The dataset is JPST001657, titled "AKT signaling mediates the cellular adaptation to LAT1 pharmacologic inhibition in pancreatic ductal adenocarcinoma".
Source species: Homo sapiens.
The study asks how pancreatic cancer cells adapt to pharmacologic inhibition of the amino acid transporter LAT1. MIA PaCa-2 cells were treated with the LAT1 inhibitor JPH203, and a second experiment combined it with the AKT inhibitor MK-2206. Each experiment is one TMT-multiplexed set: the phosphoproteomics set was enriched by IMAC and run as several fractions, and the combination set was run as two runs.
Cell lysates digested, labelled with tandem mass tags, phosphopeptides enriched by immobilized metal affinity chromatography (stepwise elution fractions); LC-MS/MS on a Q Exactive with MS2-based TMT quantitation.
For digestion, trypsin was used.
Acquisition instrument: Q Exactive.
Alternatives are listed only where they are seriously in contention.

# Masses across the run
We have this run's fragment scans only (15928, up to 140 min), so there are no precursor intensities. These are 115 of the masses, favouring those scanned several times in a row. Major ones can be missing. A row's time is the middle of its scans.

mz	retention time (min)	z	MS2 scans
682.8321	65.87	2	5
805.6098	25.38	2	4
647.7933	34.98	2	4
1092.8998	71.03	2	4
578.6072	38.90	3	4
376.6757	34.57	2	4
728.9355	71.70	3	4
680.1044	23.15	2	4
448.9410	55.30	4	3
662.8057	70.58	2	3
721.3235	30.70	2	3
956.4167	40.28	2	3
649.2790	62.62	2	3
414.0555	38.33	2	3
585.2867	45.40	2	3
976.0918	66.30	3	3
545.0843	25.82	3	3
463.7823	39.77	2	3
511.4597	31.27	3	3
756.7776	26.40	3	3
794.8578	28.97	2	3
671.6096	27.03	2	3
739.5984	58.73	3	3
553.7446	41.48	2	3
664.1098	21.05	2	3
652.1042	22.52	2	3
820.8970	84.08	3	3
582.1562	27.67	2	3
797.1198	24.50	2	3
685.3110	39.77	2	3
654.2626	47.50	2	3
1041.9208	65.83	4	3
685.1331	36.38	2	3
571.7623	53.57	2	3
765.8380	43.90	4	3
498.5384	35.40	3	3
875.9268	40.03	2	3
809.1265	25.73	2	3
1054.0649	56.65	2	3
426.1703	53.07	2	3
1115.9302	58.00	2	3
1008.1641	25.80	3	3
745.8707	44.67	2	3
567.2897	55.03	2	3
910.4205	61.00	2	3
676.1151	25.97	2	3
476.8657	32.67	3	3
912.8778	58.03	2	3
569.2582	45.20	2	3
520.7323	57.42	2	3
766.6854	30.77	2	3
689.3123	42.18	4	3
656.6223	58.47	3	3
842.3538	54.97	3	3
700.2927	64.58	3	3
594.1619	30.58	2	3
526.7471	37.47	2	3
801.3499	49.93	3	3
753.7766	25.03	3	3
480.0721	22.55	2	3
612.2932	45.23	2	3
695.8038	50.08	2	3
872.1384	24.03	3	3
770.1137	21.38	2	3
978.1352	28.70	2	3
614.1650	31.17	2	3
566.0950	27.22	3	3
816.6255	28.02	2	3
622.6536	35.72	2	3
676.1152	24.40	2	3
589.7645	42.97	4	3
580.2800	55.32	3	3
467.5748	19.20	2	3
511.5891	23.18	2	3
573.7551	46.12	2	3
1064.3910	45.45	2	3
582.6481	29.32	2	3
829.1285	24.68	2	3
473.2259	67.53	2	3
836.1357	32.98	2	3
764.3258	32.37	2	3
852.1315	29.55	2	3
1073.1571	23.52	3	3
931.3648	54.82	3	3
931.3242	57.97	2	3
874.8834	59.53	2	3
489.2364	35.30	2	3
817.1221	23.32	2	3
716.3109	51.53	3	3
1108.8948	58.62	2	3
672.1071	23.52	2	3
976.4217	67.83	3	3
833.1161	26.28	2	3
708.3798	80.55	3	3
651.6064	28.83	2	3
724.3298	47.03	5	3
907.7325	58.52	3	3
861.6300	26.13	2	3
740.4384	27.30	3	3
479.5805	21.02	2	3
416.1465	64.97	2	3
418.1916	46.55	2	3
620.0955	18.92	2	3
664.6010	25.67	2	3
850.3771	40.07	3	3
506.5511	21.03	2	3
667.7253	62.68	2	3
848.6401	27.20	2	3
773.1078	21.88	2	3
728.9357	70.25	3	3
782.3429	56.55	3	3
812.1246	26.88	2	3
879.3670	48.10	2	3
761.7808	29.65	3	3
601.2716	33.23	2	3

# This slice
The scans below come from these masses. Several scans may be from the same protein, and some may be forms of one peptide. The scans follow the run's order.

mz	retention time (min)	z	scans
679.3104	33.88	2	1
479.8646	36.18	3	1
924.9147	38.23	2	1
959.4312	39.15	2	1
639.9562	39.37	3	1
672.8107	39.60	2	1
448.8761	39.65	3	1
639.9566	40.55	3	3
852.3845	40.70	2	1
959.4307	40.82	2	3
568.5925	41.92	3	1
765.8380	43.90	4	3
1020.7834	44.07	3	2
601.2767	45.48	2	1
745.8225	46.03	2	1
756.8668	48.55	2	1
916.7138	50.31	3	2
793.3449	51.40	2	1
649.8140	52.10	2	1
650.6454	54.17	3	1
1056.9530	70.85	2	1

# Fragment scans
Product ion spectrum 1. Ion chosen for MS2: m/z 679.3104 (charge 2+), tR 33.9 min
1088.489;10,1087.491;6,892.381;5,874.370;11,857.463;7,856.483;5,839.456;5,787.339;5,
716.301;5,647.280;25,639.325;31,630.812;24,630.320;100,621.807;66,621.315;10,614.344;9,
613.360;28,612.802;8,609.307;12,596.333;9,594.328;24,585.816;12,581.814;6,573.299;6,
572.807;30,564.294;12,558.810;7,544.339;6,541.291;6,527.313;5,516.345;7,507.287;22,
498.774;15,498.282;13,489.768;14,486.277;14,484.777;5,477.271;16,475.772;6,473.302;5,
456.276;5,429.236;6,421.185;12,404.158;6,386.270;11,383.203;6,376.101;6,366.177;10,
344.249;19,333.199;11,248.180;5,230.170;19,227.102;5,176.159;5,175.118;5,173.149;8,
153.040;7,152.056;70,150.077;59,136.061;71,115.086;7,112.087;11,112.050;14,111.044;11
Fragment matches: 421.185 = y3 +RMD | 647.280 = y5 +PE | 386.270 = b1 +[TMT6plex]-R | 473.302 = b2 +S | 544.339 = b3 +A | 404.158 = y3-17 | 716.301 = y6-98 | 787.339 = y7-98 | 874.370 = y8-98 | 456.276 = b2-17 | 527.313 = b3-17 | 613.360 = b4-98 | 839.456 = b6-98 | 498.282 = b7-98^2 | 516.345 = a3 | 630.320 = precursor-98^2 | 383.203 = int(PER) | 112.087 = imm R-17 | 230.170 = cleaved tag
Rank 1: [TMT6plex]-RSAS[Phospho]PERMD
Est. probability: 0.99
Protein: Serine/arginine-rich splicing factor 7 (SRSF7, Q16629)

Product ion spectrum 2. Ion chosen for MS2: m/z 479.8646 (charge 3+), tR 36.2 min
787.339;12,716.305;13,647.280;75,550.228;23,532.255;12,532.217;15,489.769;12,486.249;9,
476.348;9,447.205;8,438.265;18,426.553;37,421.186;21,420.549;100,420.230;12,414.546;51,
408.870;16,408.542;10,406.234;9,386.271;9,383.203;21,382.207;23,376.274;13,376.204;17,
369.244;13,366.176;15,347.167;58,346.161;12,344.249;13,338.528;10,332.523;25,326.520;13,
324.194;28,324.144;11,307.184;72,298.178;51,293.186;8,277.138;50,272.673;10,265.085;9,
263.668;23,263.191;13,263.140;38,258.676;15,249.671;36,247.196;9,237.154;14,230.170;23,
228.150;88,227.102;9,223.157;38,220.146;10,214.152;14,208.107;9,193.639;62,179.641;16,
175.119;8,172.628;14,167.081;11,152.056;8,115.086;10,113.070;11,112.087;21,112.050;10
Relative to scan 1, the neutral mass is about 79.97 Da heavier. The peaks in common include scan 1's b1, y3 and y5.
Fragment matches: 265.085 = y2 +MD | 421.186 = y3 +R | 550.228 = y4 +E | 647.280 = y5 +P | 324.144 = y5^2 | 386.271 = b1 +[TMT6plex]-R | 193.639 = b1^2 | 277.138 = b2^2 +S[Phospho] | 532.217 = y4-18 | 716.305 = y6-98 | 787.339 = y7-98 | 228.150 = b2-98^2 | 263.668 = b3-98^2 | 347.167 = b4-98^2 | 447.205 = precursor-98^3 | 383.203 = int(PER) | 112.087 = imm R-17 | 230.170 = cleaved tag
Rank 1: [TMT6plex]-RS[Phospho]AS[Phospho]PERMD
Est. probability: 0.99
Protein: Serine/arginine-rich splicing factor 7 (SRSF7, Q16629)

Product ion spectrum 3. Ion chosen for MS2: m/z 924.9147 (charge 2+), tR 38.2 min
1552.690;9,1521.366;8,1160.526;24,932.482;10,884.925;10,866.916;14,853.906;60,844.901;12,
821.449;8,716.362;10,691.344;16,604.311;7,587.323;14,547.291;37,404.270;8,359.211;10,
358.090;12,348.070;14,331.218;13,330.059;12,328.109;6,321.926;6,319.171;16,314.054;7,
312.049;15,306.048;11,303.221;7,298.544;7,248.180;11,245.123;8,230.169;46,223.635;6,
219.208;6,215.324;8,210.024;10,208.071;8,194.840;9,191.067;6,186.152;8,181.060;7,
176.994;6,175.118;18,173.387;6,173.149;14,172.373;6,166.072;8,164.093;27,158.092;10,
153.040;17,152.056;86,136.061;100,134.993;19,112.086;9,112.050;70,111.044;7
Fragment matches: 175.118 = y1 +R | 319.171 = y3 +GS | 331.218 = b1 +[TMT6plex]-T | 547.291 = b3 +TD | 604.311 = b4 +G | 691.344 = b5 +S | 932.482 = b7 +LQ | 158.092 = y1-17 | 245.123 = y2-17 | 303.221 = a1 | 404.270 = a2 | 112.086 = imm R-17 | 230.169 = cleaved tag
Rank 1: [TMT6plex]-TTDGSLQNT[Phospho]SSEGSR
Est. probability: 0.40
Other contenders: [TMT6plex]-TTDGSLQNTS[Phospho]SEGSR (0.30); [TMT6plex]-TTDGSLQNTSS[Phospho]EGSR (0.25)
Protein: Isoform 1 of Fragile X messenger ribonucleoprotein 1 (FMR1, Q06787-2)

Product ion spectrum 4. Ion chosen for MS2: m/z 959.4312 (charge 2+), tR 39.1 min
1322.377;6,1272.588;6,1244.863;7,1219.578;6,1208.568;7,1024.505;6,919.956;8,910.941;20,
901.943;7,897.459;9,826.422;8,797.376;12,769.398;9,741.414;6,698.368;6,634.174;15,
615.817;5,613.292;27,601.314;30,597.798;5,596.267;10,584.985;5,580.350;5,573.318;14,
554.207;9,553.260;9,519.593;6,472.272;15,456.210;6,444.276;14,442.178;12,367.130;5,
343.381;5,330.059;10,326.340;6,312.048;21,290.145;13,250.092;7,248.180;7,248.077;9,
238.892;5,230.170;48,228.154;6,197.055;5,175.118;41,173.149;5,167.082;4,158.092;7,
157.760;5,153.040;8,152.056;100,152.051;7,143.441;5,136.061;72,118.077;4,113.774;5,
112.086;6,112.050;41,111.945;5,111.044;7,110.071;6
Fragment matches: 175.118 = y1 +R | 290.145 = y2 +D | 613.292 = y5 +PPE | 797.376 = y7 +PS | 472.272 = b3 +[TMT6plex]-GGQ | 601.314 = b4 +E | 698.368 = b5 +P | 769.398 = b6 +A | 826.422 = b7 +G | 897.459 = b8 +A | 158.092 = y1-17 | 596.267 = y5-17 | 444.276 = a3 | 573.318 = a4 | 112.086 = imm R-17 | 230.170 = cleaved tag
Rank 1: [TMT6plex]-GGQEPAGAGS[Phospho]PSPPEDR
Est. probability: 0.98
Protein: Isoform 2 of Protocadherin-1 (PCDH1, Q08174-2)

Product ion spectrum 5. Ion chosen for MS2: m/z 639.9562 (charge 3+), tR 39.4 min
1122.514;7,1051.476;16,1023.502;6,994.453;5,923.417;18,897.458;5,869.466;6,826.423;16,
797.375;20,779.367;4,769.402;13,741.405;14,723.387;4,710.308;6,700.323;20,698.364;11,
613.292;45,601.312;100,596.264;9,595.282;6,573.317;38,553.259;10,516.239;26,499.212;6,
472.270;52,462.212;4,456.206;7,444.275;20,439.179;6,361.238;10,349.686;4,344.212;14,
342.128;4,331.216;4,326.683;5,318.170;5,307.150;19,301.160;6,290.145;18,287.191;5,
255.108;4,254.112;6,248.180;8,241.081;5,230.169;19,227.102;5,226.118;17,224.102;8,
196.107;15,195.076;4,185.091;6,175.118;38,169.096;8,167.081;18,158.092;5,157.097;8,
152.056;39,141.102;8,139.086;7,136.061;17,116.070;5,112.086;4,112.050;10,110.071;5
The same neutral mass as scan 4, at another charge and at about the same time. The peaks in common include scan 4's b5, b6, b7, b8, y1, y2, y5 and y7.
Fragment matches: 175.118 = y1 +R | 290.145 = y2 +D | 516.239 = y4 +PE | 613.292 = y5 +P | 307.150 = y5^2 | 700.323 = y6 +S | 797.375 = y7 +P | 287.191 = b1 +[TMT6plex]-G | 344.212 = b2 +G | 472.270 = b3 +Q | 601.312 = b4 +E | 698.364 = b5 +P | 769.402 = b6 +A | 826.423 = b7 +G | 897.458 = b8 +A | 158.092 = y1-17 | 499.212 = y4-17 | 595.282 = y5-18 | 596.264 = y5-17 | 779.367 = y7-18 | 923.417 = y9-98 | 462.212 = y9-98^2 | 994.453 = y10-98 | 1051.476 = y11-98 | 1122.514 = y12-98 | 1023.502 = b10-98 | 444.275 = a3 | 573.317 = a4 | 741.405 = a6 | 869.466 = a8 | 141.102 = int(PA-28) | 157.097 = int(PS-28) | 167.081 = int(PS-18) | 169.096 = int(PA) | 185.091 = int(PS) | 226.118 = int(PAG) | 227.102 = int(EP) | 342.128 = int(PED) | 439.179 = int(PPED) | 112.086 = imm R-17 | 230.169 = cleaved tag
Rank 1: [TMT6plex]-GGQEPAGAGS[Phospho]PSPPEDR
Est. probability: 0.99
Protein: Isoform 2 of Protocadherin-1 (PCDH1, Q08174-2)

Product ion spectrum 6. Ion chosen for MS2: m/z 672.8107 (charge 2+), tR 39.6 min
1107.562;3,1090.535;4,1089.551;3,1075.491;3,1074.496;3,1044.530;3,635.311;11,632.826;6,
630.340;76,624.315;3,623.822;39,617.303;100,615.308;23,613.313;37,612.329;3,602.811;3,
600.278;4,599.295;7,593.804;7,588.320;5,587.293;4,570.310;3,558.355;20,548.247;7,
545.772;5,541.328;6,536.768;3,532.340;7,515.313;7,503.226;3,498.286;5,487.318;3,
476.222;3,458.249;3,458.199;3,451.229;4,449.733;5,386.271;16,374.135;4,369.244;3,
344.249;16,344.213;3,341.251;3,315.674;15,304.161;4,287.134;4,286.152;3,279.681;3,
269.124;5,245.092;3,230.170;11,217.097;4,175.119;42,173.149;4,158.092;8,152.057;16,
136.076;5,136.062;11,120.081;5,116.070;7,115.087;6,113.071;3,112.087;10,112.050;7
Fragment matches: 175.119 = y1 +R | 304.161 = y2 +E | 451.229 = y3 +F | 386.271 = b1 +[TMT6plex]-R | 515.313 = b2 +E | 630.340 = b3 +D | 158.092 = y1-17 | 286.152 = y2-18 | 287.134 = y2-17 | 617.303 = y5-98 | 498.286 = b2-17 | 612.329 = b3-18 | 613.313 = b3-17 | 536.768 = b7-98^2 | 487.318 = a2 | 623.822 = precursor-98^2 | 112.087 = imm R-17 | 120.081 = imm F | 230.170 = cleaved tag
Rank 1: [TMT6plex]-REDPS[Phospho]FER
Est. probability: 0.99
Protein: SAFB-like transcription modulator (SLTM, Q9NWH9)

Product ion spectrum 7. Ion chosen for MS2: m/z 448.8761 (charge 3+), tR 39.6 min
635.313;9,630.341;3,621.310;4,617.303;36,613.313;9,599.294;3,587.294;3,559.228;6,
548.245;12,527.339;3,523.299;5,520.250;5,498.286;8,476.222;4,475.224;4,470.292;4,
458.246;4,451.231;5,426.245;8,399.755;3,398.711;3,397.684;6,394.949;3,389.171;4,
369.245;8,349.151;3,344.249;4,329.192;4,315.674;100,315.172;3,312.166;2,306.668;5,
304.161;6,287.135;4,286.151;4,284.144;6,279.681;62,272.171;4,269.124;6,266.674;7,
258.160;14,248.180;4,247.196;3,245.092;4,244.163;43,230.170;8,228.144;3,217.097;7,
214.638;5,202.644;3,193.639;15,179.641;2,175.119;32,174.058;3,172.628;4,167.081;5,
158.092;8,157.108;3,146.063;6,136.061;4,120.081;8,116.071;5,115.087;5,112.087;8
Same neutral mass as scan 6, in a different charge state and at about the same time. The peaks in common include scan 6's b3, y1, y2 and y3.
Fragment matches: 175.119 = y1 +R | 304.161 = y2 +E | 451.231 = y3 +F | 193.639 = b1^2 +[TMT6plex]-R | 258.160 = b2^2 +E | 630.341 = b3 +D | 315.674 = b3^2 | 157.108 = y1-18 | 158.092 = y1-17 | 286.151 = y2-18 | 287.135 = y2-17 | 520.250 = y4-98 | 617.303 = y5-98 | 498.286 = b2-17 | 613.313 = b3-17 | 306.668 = b3-18^2 | 398.711 = b5-98^2 | 112.087 = imm R-17 | 120.081 = imm F | 230.170 = cleaved tag
Rank 1: [TMT6plex]-REDPS[Phospho]FER
Est. probability: 0.99
Protein: SAFB-like transcription modulator (SLTM, Q9NWH9)

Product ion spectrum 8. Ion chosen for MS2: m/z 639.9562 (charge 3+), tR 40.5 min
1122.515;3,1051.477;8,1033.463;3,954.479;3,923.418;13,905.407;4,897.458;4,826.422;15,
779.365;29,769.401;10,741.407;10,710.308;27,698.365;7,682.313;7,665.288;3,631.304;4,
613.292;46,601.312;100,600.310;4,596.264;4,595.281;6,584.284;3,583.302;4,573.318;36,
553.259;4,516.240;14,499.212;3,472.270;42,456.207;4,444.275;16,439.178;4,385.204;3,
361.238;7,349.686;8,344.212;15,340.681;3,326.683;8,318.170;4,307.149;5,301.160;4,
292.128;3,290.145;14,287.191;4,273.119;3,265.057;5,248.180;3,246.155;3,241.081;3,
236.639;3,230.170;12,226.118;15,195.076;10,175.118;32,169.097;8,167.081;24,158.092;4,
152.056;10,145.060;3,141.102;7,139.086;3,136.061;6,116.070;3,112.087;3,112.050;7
The same precursor as scan 5. A modification may sit on another residue here, which would move the fragments between the two sites. Recurring here: scan 5's b6, b7, b8, y1, y2, y4, y5 and y5^2.
Fragment matches: 175.118 = y1 +R | 290.145 = y2 +D | 516.240 = y4 +PE | 613.292 = y5 +P | 307.149 = y5^2 | 439.178 = y7^2 +PS[Phospho] | 287.191 = b1 +[TMT6plex]-G | 344.212 = b2 +G | 472.270 = b3 +Q | 601.312 = b4 +E | 698.365 = b5 +P | 769.401 = b6 +A | 826.422 = b7 +G | 897.458 = b8 +A | 954.479 = b9 +G | 158.092 = y1-17 | 273.119 = y2-17 | 499.212 = y4-17 | 595.281 = y5-18 | 596.264 = y5-17 | 682.313 = y6-98 | 779.365 = y7-98 | 923.418 = y9-98 | 1051.477 = y11-98 | 1122.515 = y12-98 | 583.302 = b4-18 | 584.284 = b4-17 | 444.275 = a3 | 573.318 = a4 | 741.407 = a6 | 141.102 = int(PA-28) | 145.060 = int(GS) | 169.097 = int(PA) | 226.118 = int(PAG) | 265.057 = int(PS[Phospho]) | 112.087 = imm R-17 | 230.170 = cleaved tag
Rank 1: [TMT6plex]-GGQEPAGAGSPS[Phospho]PPEDR
Est. probability: 0.98
Protein: Isoform 2 of Protocadherin-1 (PCDH1, Q08174-2)

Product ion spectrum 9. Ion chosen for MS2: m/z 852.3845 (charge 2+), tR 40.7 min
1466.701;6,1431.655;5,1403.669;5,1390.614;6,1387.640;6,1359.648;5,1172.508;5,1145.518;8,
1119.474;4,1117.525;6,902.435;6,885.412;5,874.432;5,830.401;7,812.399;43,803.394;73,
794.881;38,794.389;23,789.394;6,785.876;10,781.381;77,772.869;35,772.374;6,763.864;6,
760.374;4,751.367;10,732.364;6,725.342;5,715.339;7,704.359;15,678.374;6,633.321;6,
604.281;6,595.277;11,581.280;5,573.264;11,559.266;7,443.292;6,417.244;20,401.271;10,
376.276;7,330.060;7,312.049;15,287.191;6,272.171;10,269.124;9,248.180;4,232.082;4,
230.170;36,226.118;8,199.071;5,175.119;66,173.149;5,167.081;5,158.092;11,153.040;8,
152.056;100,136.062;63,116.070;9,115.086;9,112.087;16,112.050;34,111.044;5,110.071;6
Fragment matches: 175.119 = y1 +R | 417.244 = y3 +LE | 633.321 = y5 +SE | 704.359 = y6 +A | 287.191 = b1 +[TMT6plex]-G | 443.292 = b2 +R | 732.364 = b4 +C[Carbamidomethyl]E | 158.092 = y1-17 | 874.432 = y8-98 | 715.339 = b4-17 | 902.435 = b6-98 | 595.277 = b9-98^2 | 803.394 = precursor-98^2 | 112.087 = imm R-17 | 230.170 = cleaved tag
Rank 1: [TMT6plex]-GRC[Carbamidomethyl]ETS[Phospho]ASELER
Est. probability: 0.85
Other contenders: [TMT6plex]-GRC[Carbamidomethyl]ET[Phospho]SASELER (0.10)
Protein: Reduced folate transporter (SLC19A1, P41440)

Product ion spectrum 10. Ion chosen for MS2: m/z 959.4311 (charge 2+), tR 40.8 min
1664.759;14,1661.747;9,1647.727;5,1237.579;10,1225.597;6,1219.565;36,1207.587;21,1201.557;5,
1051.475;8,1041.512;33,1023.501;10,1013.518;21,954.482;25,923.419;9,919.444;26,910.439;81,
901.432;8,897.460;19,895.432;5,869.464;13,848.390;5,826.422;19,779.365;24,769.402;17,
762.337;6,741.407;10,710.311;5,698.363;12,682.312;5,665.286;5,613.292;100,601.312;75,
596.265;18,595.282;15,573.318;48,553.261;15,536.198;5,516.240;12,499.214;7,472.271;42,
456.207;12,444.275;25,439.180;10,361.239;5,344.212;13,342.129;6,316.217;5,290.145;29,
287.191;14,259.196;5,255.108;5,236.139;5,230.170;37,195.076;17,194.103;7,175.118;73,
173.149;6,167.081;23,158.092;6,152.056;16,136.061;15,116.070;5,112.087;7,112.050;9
The same precursor as scan 4, but 2 min later. A modification may sit on another residue here, which would move the fragments between the two sites. The peaks in common include scan 4's b4, b5, b6, b7, b8, y1, y2 and y5.
Fragment matches: 175.118 = y1 +R | 290.145 = y2 +D | 516.240 = y4 +PE | 613.292 = y5 +P | 287.191 = b1 +[TMT6plex]-G | 344.212 = b2 +G | 472.271 = b3 +Q | 601.312 = b4 +E | 698.363 = b5 +P | 769.402 = b6 +A | 826.422 = b7 +G | 897.460 = b8 +A | 954.482 = b9 +G | 1041.512 = b10 +S | 158.092 = y1-17 | 499.214 = y4-17 | 595.282 = y5-18 | 596.265 = y5-17 | 682.312 = y6-98 | 779.365 = y7-98 | 923.419 = y9-98 | 1051.475 = y11-98 | 1219.565 = y13-98 | 1023.501 = b10-18 | 1207.587 = b12-98 | 259.196 = a1 | 316.217 = a2 | 444.275 = a3 | 573.318 = a4 | 741.407 = a6 | 869.464 = a8 | 1013.518 = a10 | 910.439 = precursor-98^2 | 342.129 = int(PED) | 439.180 = int(PPED) | 112.087 = imm R-17 | 230.170 = cleaved tag
Rank 1: [TMT6plex]-GGQEPAGAGSPS[Phospho]PPEDR
Est. probability: 0.99
Protein: Isoform 2 of Protocadherin-1 (PCDH1, Q08174-2)

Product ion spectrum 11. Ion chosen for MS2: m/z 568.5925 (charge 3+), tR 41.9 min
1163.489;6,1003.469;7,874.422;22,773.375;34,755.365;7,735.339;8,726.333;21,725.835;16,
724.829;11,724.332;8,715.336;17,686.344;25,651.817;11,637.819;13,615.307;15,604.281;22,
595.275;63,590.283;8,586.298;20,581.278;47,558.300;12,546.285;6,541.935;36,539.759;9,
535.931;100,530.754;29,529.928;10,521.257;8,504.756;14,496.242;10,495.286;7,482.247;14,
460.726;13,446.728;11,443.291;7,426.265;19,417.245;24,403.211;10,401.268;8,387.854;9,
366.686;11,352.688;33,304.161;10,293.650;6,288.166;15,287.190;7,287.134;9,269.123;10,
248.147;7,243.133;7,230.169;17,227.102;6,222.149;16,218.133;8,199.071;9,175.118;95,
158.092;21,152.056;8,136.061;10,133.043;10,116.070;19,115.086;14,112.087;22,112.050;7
The same neutral mass as scan 9, in a different charge state. A modification may sit on another residue here, which would move the fragments between the two sites. Recurring here: scan 9's b1, b2, y1 and y3.
Fragment matches: 175.118 = y1 +R | 304.161 = y2 +E | 417.245 = y3 +L | 546.285 = y4 +E | 287.190 = b1 +[TMT6plex]-G | 443.291 = b2 +R | 222.149 = b2^2 | 366.686 = b4^2 +C[Carbamidomethyl]E | 460.726 = b6^2 +TS | 496.242 = b7^2 +A | 158.092 = y1-17 | 287.134 = y2-17 | 615.307 = y5-98 | 686.344 = y6-98 | 773.375 = y7-98 | 874.422 = y8-98 | 1003.469 = y9-98 | 1163.489 = y10-98 | 426.265 = b2-17 | 586.298 = b3-17 | 293.650 = b3-17^2 | 715.336 = b4-17 | 530.754 = b8-98^2 | 595.275 = b9-98^2 | 651.817 = b10-98^2 | 535.931 = precursor-98^3 | 243.133 = int(EL) | 112.087 = imm R-17 | 133.043 = imm C(cam) | 230.169 = cleaved tag
Rank 1: [TMT6plex]-GRC[Carbamidomethyl]ETSAS[Phospho]ELER
Est. probability: 0.99
Protein: Reduced folate transporter (SLC19A1, P41440)

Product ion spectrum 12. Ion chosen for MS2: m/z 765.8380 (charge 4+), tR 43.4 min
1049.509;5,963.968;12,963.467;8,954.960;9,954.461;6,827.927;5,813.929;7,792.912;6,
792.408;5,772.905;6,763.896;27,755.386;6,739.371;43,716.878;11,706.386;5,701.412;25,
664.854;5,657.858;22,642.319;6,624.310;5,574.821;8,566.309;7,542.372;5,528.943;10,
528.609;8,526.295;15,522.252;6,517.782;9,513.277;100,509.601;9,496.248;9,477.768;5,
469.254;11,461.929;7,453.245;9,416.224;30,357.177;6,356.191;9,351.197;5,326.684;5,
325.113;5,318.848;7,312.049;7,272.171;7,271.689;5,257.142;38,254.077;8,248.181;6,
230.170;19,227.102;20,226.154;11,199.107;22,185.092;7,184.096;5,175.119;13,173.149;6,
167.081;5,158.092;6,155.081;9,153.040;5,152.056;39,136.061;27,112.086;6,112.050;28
Fragment matches: 175.119 = y1 +R | 416.224 = y4 +PSG | 513.277 = y5 +P | 257.142 = y5^2 | 642.319 = y6 +E | 739.371 = y7 +P | 542.372 = b2 +[TMT6plex]-RR | 271.689 = b2^2 | 477.768 = b6^2 | 318.848 = b6^3 | 526.295 = b7^2 +P | 351.197 = b7^3 | 574.821 = b8^2 +P | 158.092 = y1-17 | 496.248 = y5-17 | 624.310 = y6-18 | 469.254 = b6-17^2 | 517.782 = b7-17^2 | 566.309 = b8-17^2 | 657.858 = b10-98^2 | 706.386 = b11-98^2 | 763.896 = b12-98^2 | 792.408 = b13-98^2 | 827.927 = b14-98^2 | 155.081 = int(GP) | 167.081 = int(PS-18) | 185.092 = int(PS) | 199.107 = int(EP-28) | 227.102 = int(EP) | 112.086 = imm R-17 | 230.170 = cleaved tag | 792.912 = b13-98^2 iso1
Rank 1: [TMT6plex]-RREEGPPPPS[Phospho]PDGASS[Phospho]DAEPEPPSGR
Est. probability: 0.55
Other contenders: [TMT6plex]-RREEGPPPPS[Phospho]PDGAS[Phospho]SDAEPEPPSGR (0.40)
Protein: Structural maintenance of chromosomes protein 4 (SMC4, Q9NTJ3)

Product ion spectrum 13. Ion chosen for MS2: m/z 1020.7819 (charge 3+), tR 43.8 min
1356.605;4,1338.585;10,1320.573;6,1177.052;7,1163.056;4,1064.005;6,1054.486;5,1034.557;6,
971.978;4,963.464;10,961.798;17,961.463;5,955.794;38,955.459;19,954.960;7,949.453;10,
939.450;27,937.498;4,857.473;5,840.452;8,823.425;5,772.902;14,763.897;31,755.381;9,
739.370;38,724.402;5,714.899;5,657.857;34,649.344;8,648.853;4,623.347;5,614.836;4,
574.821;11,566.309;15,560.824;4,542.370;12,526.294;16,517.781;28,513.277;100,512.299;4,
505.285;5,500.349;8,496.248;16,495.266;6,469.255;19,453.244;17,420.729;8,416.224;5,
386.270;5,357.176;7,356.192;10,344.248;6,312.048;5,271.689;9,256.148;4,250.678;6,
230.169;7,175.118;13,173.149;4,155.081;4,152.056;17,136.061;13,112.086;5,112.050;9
Fragment matches: 175.118 = y1 +R | 416.224 = y4 +PSG | 513.277 = y5 +P | 739.370 = y7 +PE | 939.450 = y9 +AE | 1054.486 = y10 +D | 386.270 = b1 +[TMT6plex]-R | 542.370 = b2 +R | 271.689 = b2^2 | 857.473 = b5 +EEG | 526.294 = b7^2 +PP | 574.821 = b8^2 +P | 623.347 = b9^2 +P | 495.266 = y5-18 | 496.248 = y5-17 | 1338.585 = y14-98 | 840.452 = b5-17 | 420.729 = b5-17^2 | 937.498 = b6-17 | 469.255 = b6-17^2 | 1034.557 = b7-17 | 517.781 = b7-17^2 | 566.309 = b8-17^2 | 614.836 = b9-17^2 | 657.857 = b10-98^2 | 763.897 = b12-98^2 | 155.081 = int(GP) | 112.086 = imm R-17 | 230.169 = cleaved tag
Rank 1: [TMT6plex]-RREEGPPPPS[Phospho]PDGASS[Phospho]DAEPEPPSGR
Est. probability: 0.70
Other contenders: [TMT6plex]-RREEGPPPPS[Phospho]PDGAS[Phospho]SDAEPEPPSGR (0.30)
Protein: Structural maintenance of chromosomes protein 4 (SMC4, Q9NTJ3)

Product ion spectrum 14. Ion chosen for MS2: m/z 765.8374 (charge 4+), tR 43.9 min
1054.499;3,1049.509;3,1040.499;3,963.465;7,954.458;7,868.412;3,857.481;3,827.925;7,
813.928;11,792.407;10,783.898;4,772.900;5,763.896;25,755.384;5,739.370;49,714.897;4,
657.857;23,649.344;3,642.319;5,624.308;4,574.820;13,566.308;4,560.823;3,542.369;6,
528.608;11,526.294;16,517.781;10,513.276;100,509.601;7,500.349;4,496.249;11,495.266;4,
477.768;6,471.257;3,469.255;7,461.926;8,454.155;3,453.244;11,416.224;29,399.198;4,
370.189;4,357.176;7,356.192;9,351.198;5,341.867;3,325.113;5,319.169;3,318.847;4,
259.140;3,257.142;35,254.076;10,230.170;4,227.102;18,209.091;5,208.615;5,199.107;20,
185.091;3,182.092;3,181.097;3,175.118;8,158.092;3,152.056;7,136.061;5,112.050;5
Fragment matches: 175.118 = y1 +R | 319.169 = y3 +SG | 416.224 = y4 +P | 208.615 = y4^2 | 513.276 = y5 +P | 257.142 = y5^2 | 642.319 = y6 +E | 739.370 = y7 +P | 370.189 = y7^2 | 868.412 = y8 +E | 542.369 = b2 +[TMT6plex]-RR | 857.481 = b5 +EEG | 477.768 = b6^2 +P | 318.847 = b6^3 | 526.294 = b7^2 +P | 351.198 = b7^3 | 574.820 = b8^2 +P | 158.092 = y1-17 | 399.198 = y4-17 | 495.266 = y5-18 | 496.249 = y5-17 | 624.308 = y6-18 | 469.255 = b6-17^2 | 517.781 = b7-17^2 | 566.308 = b8-17^2 | 657.857 = b10-98^2 | 763.896 = b12-98^2 | 792.407 = b13-98^2 | 827.925 = b14-98^2 | 185.091 = int(PS) | 199.107 = int(EP-28) | 209.091 = int(EP-18) | 227.102 = int(EP) | 230.170 = cleaved tag
Rank 1: [TMT6plex]-RREEGPPPPS[Phospho]PDGASS[Phospho]DAEPEPPSGR
Est. probability: 0.60
Other contenders: [TMT6plex]-RREEGPPPPS[Phospho]PDGAS[Phospho]SDAEPEPPSGR (0.40)
Protein: Structural maintenance of chromosomes protein 4 (SMC4, Q9NTJ3)

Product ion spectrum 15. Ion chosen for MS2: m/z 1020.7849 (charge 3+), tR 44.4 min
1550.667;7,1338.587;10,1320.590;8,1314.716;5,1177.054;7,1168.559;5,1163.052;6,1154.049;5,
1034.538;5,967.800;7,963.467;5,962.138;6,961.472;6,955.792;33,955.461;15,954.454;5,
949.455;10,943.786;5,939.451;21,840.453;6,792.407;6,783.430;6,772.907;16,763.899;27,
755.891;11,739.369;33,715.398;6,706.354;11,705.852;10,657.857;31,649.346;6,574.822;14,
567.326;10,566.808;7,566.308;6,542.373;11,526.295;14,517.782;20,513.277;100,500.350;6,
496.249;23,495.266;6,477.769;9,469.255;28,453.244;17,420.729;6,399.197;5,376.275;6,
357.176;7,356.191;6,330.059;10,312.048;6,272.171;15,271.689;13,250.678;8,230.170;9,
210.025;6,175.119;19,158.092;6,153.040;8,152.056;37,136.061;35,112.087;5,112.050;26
Fragment matches: 175.119 = y1 +R | 513.277 = y5 | 739.369 = y7 +PE | 939.451 = y9 +AE | 542.373 = b2 +[TMT6plex]-RR | 271.689 = b2^2 | 477.769 = b6^2 | 526.295 = b7^2 +P | 574.822 = b8^2 +P | 158.092 = y1-17 | 399.197 = y4-17 | 495.266 = y5-18 | 496.249 = y5-17 | 1338.587 = y14-98 | 1550.667 = y16-98 | 783.430 = b4-17 | 840.453 = b5-17 | 420.729 = b5-17^2 | 469.255 = b6-17^2 | 517.782 = b7-17^2 | 566.308 = b8-17^2 | 1314.716 = b10-98 | 657.857 = b10-98^2 | 763.899 = b12-98^2 | 792.407 = b13-98^2 | 112.087 = imm R-17 | 230.170 = cleaved tag | 566.808 = b8-17^2 iso1
Rank 1: [TMT6plex]-RREEGPPPPS[Phospho]PDGASS[Phospho]DAEPEPPSGR
Est. probability: 0.60
Other contenders: [TMT6plex]-RREEGPPPPS[Phospho]PDGAS[Phospho]SDAEPEPPSGR (0.30)
Protein: Structural maintenance of chromosomes protein 4 (SMC4, Q9NTJ3)

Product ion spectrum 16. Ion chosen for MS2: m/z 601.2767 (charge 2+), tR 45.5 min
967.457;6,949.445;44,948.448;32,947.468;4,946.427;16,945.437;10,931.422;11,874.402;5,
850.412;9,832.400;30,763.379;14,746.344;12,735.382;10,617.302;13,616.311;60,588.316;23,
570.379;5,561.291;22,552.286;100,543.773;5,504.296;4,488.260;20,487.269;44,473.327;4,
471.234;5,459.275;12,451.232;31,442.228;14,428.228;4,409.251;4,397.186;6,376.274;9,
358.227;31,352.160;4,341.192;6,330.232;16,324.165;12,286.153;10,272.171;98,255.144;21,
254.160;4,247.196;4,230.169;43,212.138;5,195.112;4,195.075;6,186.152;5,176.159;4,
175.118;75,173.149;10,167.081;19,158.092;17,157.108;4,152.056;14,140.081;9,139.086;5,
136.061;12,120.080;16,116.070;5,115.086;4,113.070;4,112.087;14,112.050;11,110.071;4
Fragment matches: 175.118 = y1 +R | 272.171 = y2 +P | 358.227 = b1 +[TMT6plex]-Q | 487.269 = b2 +E | 616.311 = b3 +E | 763.379 = b4 +F | 157.108 = y1-18 | 158.092 = y1-17 | 254.160 = y2-18 | 255.144 = y2-17 | 341.192 = y3-98 | 488.260 = y4-98 | 617.302 = y5-98 | 832.400 = b5-98 | 330.232 = a1 | 459.275 = a2 | 588.316 = a3 | 735.382 = a4 | 552.286 = precursor-98^2 | 112.087 = imm R-17 | 120.080 = imm F | 230.169 = cleaved tag
Rank 1: [TMT6plex]-QEEFS[Phospho]PR
Est. probability: 0.99
Protein: Nuclear receptor corepressor 1 (NCOR1, O75376)

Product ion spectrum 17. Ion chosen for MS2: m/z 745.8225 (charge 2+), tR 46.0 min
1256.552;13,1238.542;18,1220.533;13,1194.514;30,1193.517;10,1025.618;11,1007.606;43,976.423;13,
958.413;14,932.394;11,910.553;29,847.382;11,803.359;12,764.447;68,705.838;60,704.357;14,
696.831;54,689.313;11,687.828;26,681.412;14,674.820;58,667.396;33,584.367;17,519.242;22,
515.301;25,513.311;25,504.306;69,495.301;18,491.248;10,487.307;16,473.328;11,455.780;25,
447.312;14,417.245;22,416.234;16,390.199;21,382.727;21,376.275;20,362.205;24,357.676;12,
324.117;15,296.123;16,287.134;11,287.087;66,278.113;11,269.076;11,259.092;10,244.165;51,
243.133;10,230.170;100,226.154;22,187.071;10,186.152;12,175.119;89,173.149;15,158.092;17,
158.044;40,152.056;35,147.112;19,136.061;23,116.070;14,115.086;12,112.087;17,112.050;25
Against scan 9, this peptide measures about 213.12 Da lighter. Recurring here: scan 9's y1, y3 and y6. Shifted by that mass: scan 9's b4 to 519.242 (b2 here).
Fragment matches: 175.119 = y1 +R | 417.245 = y3 +LE | 704.357 = y6 +ASE | 390.199 = b1 +[TMT6plex]-C[Carbamidomethyl] | 519.242 = b2 +E | 158.092 = y1-17 | 287.134 = y2-17 | 689.313 = b4-98 | 847.382 = b6-98 | 976.423 = b7-98 | 362.205 = a1 | 491.248 = a2 | 696.831 = precursor-98^2 | 112.087 = imm R-17 | 230.170 = cleaved tag
Rank 1: [TMT6plex]-C[Carbamidomethyl]ETS[Phospho]ASELER
Est. probability: 0.65
Other contenders: [TMT6plex]-C[Carbamidomethyl]ET[Phospho]SASELER (0.30)
Protein: Reduced folate transporter (SLC19A1, P41440)

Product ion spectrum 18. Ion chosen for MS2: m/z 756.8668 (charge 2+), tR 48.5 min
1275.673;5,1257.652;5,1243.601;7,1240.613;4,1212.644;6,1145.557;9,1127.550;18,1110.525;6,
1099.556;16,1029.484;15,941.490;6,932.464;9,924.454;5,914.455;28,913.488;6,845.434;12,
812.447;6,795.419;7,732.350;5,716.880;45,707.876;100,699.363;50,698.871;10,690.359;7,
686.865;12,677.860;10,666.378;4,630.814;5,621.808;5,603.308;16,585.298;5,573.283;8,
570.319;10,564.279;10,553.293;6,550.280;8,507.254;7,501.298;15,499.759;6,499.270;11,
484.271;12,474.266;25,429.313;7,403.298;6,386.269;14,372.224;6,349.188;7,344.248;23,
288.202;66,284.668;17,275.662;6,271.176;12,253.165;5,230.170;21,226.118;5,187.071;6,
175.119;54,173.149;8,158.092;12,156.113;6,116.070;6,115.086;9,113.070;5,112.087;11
Fragment matches: 175.119 = y1 +R | 288.202 = y2 +L | 474.266 = y4 +GE | 603.308 = y5 +E | 732.350 = y6 +E | 845.434 = y7 +L | 386.269 = b1 +[TMT6plex]-R | 501.298 = b2 +D | 158.092 = y1-17 | 271.176 = y2-17 | 585.298 = y5-18 | 914.455 = y8-98 | 1029.484 = y9-98 | 484.271 = b2-17 | 570.319 = b3-98 | 812.447 = b5-98 | 941.490 = b6-98 | 499.759 = b7-98^2 | 1127.550 = b8-98 | 564.279 = b8-98^2 | 707.876 = precursor-98^2 | 187.071 = int(EG) | 112.087 = imm R-17 | 230.170 = cleaved tag
Rank 1: [TMT6plex]-RDS[Phospho]LEEGELR
Est. probability: 0.99
Protein: Cyclin-dependent kinase 11B (CDK11B, P21127) (or a close relative)

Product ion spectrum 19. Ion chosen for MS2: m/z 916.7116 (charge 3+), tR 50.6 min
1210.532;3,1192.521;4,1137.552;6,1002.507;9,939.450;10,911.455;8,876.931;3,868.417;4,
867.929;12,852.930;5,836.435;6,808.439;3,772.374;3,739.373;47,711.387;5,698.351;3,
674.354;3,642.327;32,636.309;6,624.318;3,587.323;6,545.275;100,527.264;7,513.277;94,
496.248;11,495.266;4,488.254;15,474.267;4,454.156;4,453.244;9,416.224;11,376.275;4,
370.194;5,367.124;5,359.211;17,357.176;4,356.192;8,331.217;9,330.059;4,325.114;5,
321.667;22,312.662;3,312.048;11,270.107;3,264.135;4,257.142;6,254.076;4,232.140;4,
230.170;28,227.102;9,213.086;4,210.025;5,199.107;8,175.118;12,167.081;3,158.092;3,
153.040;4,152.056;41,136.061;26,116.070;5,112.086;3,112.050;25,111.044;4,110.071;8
Fragment matches: 175.118 = y1 +R | 232.140 = y2 +G | 416.224 = y4 +PS | 513.277 = y5 +P | 257.142 = y5^2 | 868.417 = y8 +EPE | 939.450 = y9 +A | 359.211 = b1 +[TMT6plex]-E | 488.254 = b2 +E | 545.275 = b3 +G | 642.327 = b4 +P | 739.373 = b5 +P | 836.435 = b6 +P | 158.092 = y1-17 | 495.266 = y5-18 | 496.248 = y5-17 | 1210.532 = y12-98 | 527.264 = b3-18 | 624.318 = b4-18 | 1002.507 = b8-98 | 331.217 = a1 | 711.387 = a5 | 808.439 = a6 | 199.107 = int(EP-28) | 213.086 = int(PD) | 227.102 = int(EP) | 270.107 = int(PDG) | 112.086 = imm R-17 | 230.170 = cleaved tag
Rank 1: [TMT6plex]-EEGPPPPS[Phospho]PDGASS[Phospho]DAEPEPPSGR
Est. probability: 0.65
Other contenders: [TMT6plex]-EEGPPPPS[Phospho]PDGAS[Phospho]SDAEPEPPSGR (0.35)
Protein: Structural maintenance of chromosomes protein 4 (SMC4, Q9NTJ3)

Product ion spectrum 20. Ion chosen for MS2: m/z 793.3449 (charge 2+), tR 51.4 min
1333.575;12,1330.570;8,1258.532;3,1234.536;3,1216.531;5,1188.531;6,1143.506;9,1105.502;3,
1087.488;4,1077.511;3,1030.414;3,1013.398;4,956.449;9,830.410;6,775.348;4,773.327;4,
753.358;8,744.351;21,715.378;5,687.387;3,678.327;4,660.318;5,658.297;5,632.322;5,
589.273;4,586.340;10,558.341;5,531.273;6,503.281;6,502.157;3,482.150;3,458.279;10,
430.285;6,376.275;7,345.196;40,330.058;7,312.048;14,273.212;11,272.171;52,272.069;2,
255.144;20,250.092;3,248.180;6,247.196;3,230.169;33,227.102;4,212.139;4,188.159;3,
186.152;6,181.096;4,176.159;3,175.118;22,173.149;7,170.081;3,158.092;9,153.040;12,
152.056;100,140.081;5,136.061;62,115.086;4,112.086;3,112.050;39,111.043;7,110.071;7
Fragment matches: 175.118 = y1 +R | 272.171 = y2 +P | 589.273 = y5 +GME | 345.196 = b1 +[TMT6plex]-D | 458.279 = b2 +I | 586.340 = b3 +Q | 715.378 = b4 +E | 830.410 = b5 +D | 158.092 = y1-17 | 255.144 = y2-17 | 658.297 = y6-98 | 773.327 = y7-98 | 1030.414 = y9-98 | 1143.506 = y10-98 | 956.449 = b7-98 | 1087.488 = b8-98 | 1216.531 = b9-98 | 430.285 = a2 | 558.341 = a3 | 687.387 = a4 | 744.351 = precursor-98^2 | 112.086 = imm R-17 | 230.169 = cleaved tag
Rank 1: [TMT6plex]-DIQEDS[Phospho]GMEPR
Est. probability: 0.99
Protein: CAAX prenyl protease 1 homolog (ZMPSTE24, O75844)

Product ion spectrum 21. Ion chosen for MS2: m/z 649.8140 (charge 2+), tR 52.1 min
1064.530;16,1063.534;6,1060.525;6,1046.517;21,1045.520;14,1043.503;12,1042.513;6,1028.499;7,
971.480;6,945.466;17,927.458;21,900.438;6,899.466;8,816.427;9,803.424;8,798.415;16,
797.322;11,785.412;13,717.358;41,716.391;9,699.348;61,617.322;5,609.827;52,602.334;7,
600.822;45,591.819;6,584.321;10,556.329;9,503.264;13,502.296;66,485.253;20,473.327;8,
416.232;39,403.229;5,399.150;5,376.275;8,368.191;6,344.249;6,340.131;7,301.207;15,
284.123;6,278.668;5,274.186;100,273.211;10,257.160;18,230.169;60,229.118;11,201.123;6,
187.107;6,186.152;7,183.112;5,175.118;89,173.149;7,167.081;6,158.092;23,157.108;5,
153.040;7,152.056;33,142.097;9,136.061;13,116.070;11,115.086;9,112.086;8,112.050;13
Fragment matches: 175.118 = y1 +R | 274.186 = y2 +V | 403.229 = y3 +E | 502.296 = y4 +V | 617.322 = y5 +D | 716.391 = y6 +V | 301.207 = b1 +[TMT6plex]-A | 416.232 = b2 +D | 797.322 = b5 +S[Phospho]VD | 157.108 = y1-18 | 158.092 = y1-17 | 257.160 = y2-17 | 785.412 = y7-98 | 900.438 = y8-98 | 485.253 = b3-98 | 584.321 = b4-98 | 699.348 = b5-98 | 798.415 = b6-98 | 927.458 = b7-98 | 273.211 = a1 | 600.822 = precursor-98^2 | 201.123 = int(VE-28) | 229.118 = int(VE) | 112.086 = imm R-17 | 230.169 = cleaved tag
Rank 1: [TMT6plex]-ADS[Phospho]VDVEVR
Est. probability: 0.99
Protein: Nuclear receptor corepressor 1 (NCOR1, O75376)

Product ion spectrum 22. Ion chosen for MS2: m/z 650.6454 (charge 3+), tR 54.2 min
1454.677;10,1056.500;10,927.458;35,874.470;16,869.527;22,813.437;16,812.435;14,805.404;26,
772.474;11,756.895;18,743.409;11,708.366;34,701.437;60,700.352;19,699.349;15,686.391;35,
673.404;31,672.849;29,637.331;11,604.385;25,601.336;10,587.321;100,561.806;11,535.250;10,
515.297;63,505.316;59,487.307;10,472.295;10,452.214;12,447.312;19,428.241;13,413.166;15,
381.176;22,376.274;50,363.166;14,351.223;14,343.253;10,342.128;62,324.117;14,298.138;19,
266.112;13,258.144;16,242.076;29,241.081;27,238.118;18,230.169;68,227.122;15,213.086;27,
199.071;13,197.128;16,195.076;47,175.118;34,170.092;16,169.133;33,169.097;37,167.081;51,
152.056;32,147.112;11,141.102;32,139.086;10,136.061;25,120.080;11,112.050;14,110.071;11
Fragment matches: 376.274 = y1 +K[TMT6plex] | 505.316 = y2 +E | 604.385 = y3 +V | 701.437 = y4 +P | 351.223 = y4^2 | 772.474 = y5 +A | 869.527 = y6 +P | 487.307 = y2-18 | 241.081 = b2-18 | 342.128 = b3-18 | 413.166 = b4-18 | 298.138 = int(PAE) | 230.169 = cleaved tag
Rank 1: [Acetyl]-SETAPAETAT[Phospho]PAPVEK[TMT6plex]
Est. probability: 0.35
Other contenders: [Acetyl]-SET[Phospho]APAETATPAPVEK[TMT6plex] (0.35); [Acetyl]-S[Phospho]ETAPAETATPAPVEK[TMT6plex] (0.15); [Acetyl]-SETAPAET[Phospho]ATPAPVEK[TMT6plex] (0.10)
Protein: Histone H1.5 (H1-5, P16401)

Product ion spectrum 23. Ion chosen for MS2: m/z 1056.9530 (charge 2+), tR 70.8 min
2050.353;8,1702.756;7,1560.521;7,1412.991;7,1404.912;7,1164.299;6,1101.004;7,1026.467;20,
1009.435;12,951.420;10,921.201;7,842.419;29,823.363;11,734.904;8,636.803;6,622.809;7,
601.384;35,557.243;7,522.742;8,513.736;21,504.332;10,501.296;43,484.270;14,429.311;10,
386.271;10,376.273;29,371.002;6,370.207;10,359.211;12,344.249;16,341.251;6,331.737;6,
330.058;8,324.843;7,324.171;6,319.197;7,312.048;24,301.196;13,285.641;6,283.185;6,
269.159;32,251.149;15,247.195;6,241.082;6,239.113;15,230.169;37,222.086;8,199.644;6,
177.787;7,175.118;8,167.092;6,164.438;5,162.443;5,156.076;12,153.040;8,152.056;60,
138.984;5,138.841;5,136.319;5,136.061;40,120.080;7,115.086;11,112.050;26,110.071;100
Fragment matches: 269.159 = y2 +HL | 370.207 = y3 +T | 386.271 = b1 +[TMT6plex]-R | 501.296 = b2 +D | 842.419 = b5 +PED | 251.149 = y2-18 | 484.270 = b2-17 | 1026.467 = b7-98 | 513.736 = b7-98^2 | 636.803 = b9-98^2 | 823.363 = b12-98^2 | 110.071 = imm H | 120.080 = imm F | 230.169 = cleaved tag
Rank 1: [TMT6plex]-RDPEDS[Phospho]DVFEEDTHL
Est. probability: 0.99
Protein: Podocalyxin-like protein 2 (PODXL2, Q9NZ53)

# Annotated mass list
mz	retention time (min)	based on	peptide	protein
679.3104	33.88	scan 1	[TMT6plex]-RSAS[Phospho]PERMD	SRSF7
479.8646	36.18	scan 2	[TMT6plex]-RS[Phospho]AS[Phospho]PERMD	SRSF7
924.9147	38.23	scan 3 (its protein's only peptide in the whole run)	[TMT6plex]-TTDGSLQNT[Phospho]SSEGSR (site uncertain)	FMR1 (rests on one peptide)
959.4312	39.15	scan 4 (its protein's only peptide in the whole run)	[TMT6plex]-GGQEPAGAGS[Phospho]PSPPEDR	PCDH1 (rests on one peptide)
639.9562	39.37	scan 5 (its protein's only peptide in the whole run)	[TMT6plex]-GGQEPAGAGS[Phospho]PSPPEDR	PCDH1 (rests on one peptide)
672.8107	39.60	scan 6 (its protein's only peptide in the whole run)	[TMT6plex]-REDPS[Phospho]FER	SLTM (rests on one peptide)
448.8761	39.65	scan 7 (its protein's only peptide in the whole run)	[TMT6plex]-REDPS[Phospho]FER	SLTM (rests on one peptide)
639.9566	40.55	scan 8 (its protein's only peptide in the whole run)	[TMT6plex]-GGQEPAGAGSPS[Phospho]PPEDR	PCDH1 (rests on one peptide)
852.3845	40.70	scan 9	[TMT6plex]-GRC[Carbamidomethyl]ETS[Phospho]ASELER (site uncertain)	SLC19A1
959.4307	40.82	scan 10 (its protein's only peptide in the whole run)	[TMT6plex]-GGQEPAGAGSPS[Phospho]PPEDR	PCDH1 (rests on one peptide)
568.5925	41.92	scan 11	[TMT6plex]-GRC[Carbamidomethyl]ETSAS[Phospho]ELER	SLC19A1
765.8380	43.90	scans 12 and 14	[TMT6plex]-RREEGPPPPS[Phospho]PDGASS[Phospho]DAEPEPPSGR (site uncertain)	SMC4
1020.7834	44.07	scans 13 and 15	[TMT6plex]-RREEGPPPPS[Phospho]PDGASS[Phospho]DAEPEPPSGR (site uncertain)	SMC4
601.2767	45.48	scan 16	[TMT6plex]-QEEFS[Phospho]PR	NCOR1
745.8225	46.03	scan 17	[TMT6plex]-C[Carbamidomethyl]ETS[Phospho]ASELER (site uncertain)	SLC19A1
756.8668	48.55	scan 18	[TMT6plex]-RDS[Phospho]LEEGELR	CDK11B (or a close relative)
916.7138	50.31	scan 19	[TMT6plex]-EEGPPPPS[Phospho]PDGASS[Phospho]DAEPEPPSGR (site uncertain)	SMC4
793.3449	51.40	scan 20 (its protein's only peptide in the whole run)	[TMT6plex]-DIQEDS[Phospho]GMEPR	ZMPSTE24 (rests on one peptide)
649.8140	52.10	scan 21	[TMT6plex]-ADS[Phospho]VDVEVR	NCOR1
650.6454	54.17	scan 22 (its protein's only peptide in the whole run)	[Acetyl]-SETAPAETAT[Phospho]PAPVEK[TMT6plex] (site uncertain)	H1-5 (rests on one peptide)
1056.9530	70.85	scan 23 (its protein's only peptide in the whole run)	[TMT6plex]-RDPEDS[Phospho]DVFEEDTHL	PODXL2 (rests on one peptide)

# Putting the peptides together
- Scans 9, 11 and 17: 2 peptides of Reduced folate transporter (SLC19A1, P41440). These scans cover residues 218-229 of its 591 residues.
- Scans 12, 13, 14, 15 and 19: 2 peptides of Structural maintenance of chromosomes protein 4 (SMC4, Q9NTJ3). These scans cover residues 13-38 of its 1288 residues.
- Scans 16 and 21: 2 peptides of Nuclear receptor corepressor 1 (NCOR1, O75376). These scans cover residues 819-827 and 1107-1113 of its 2440 residues.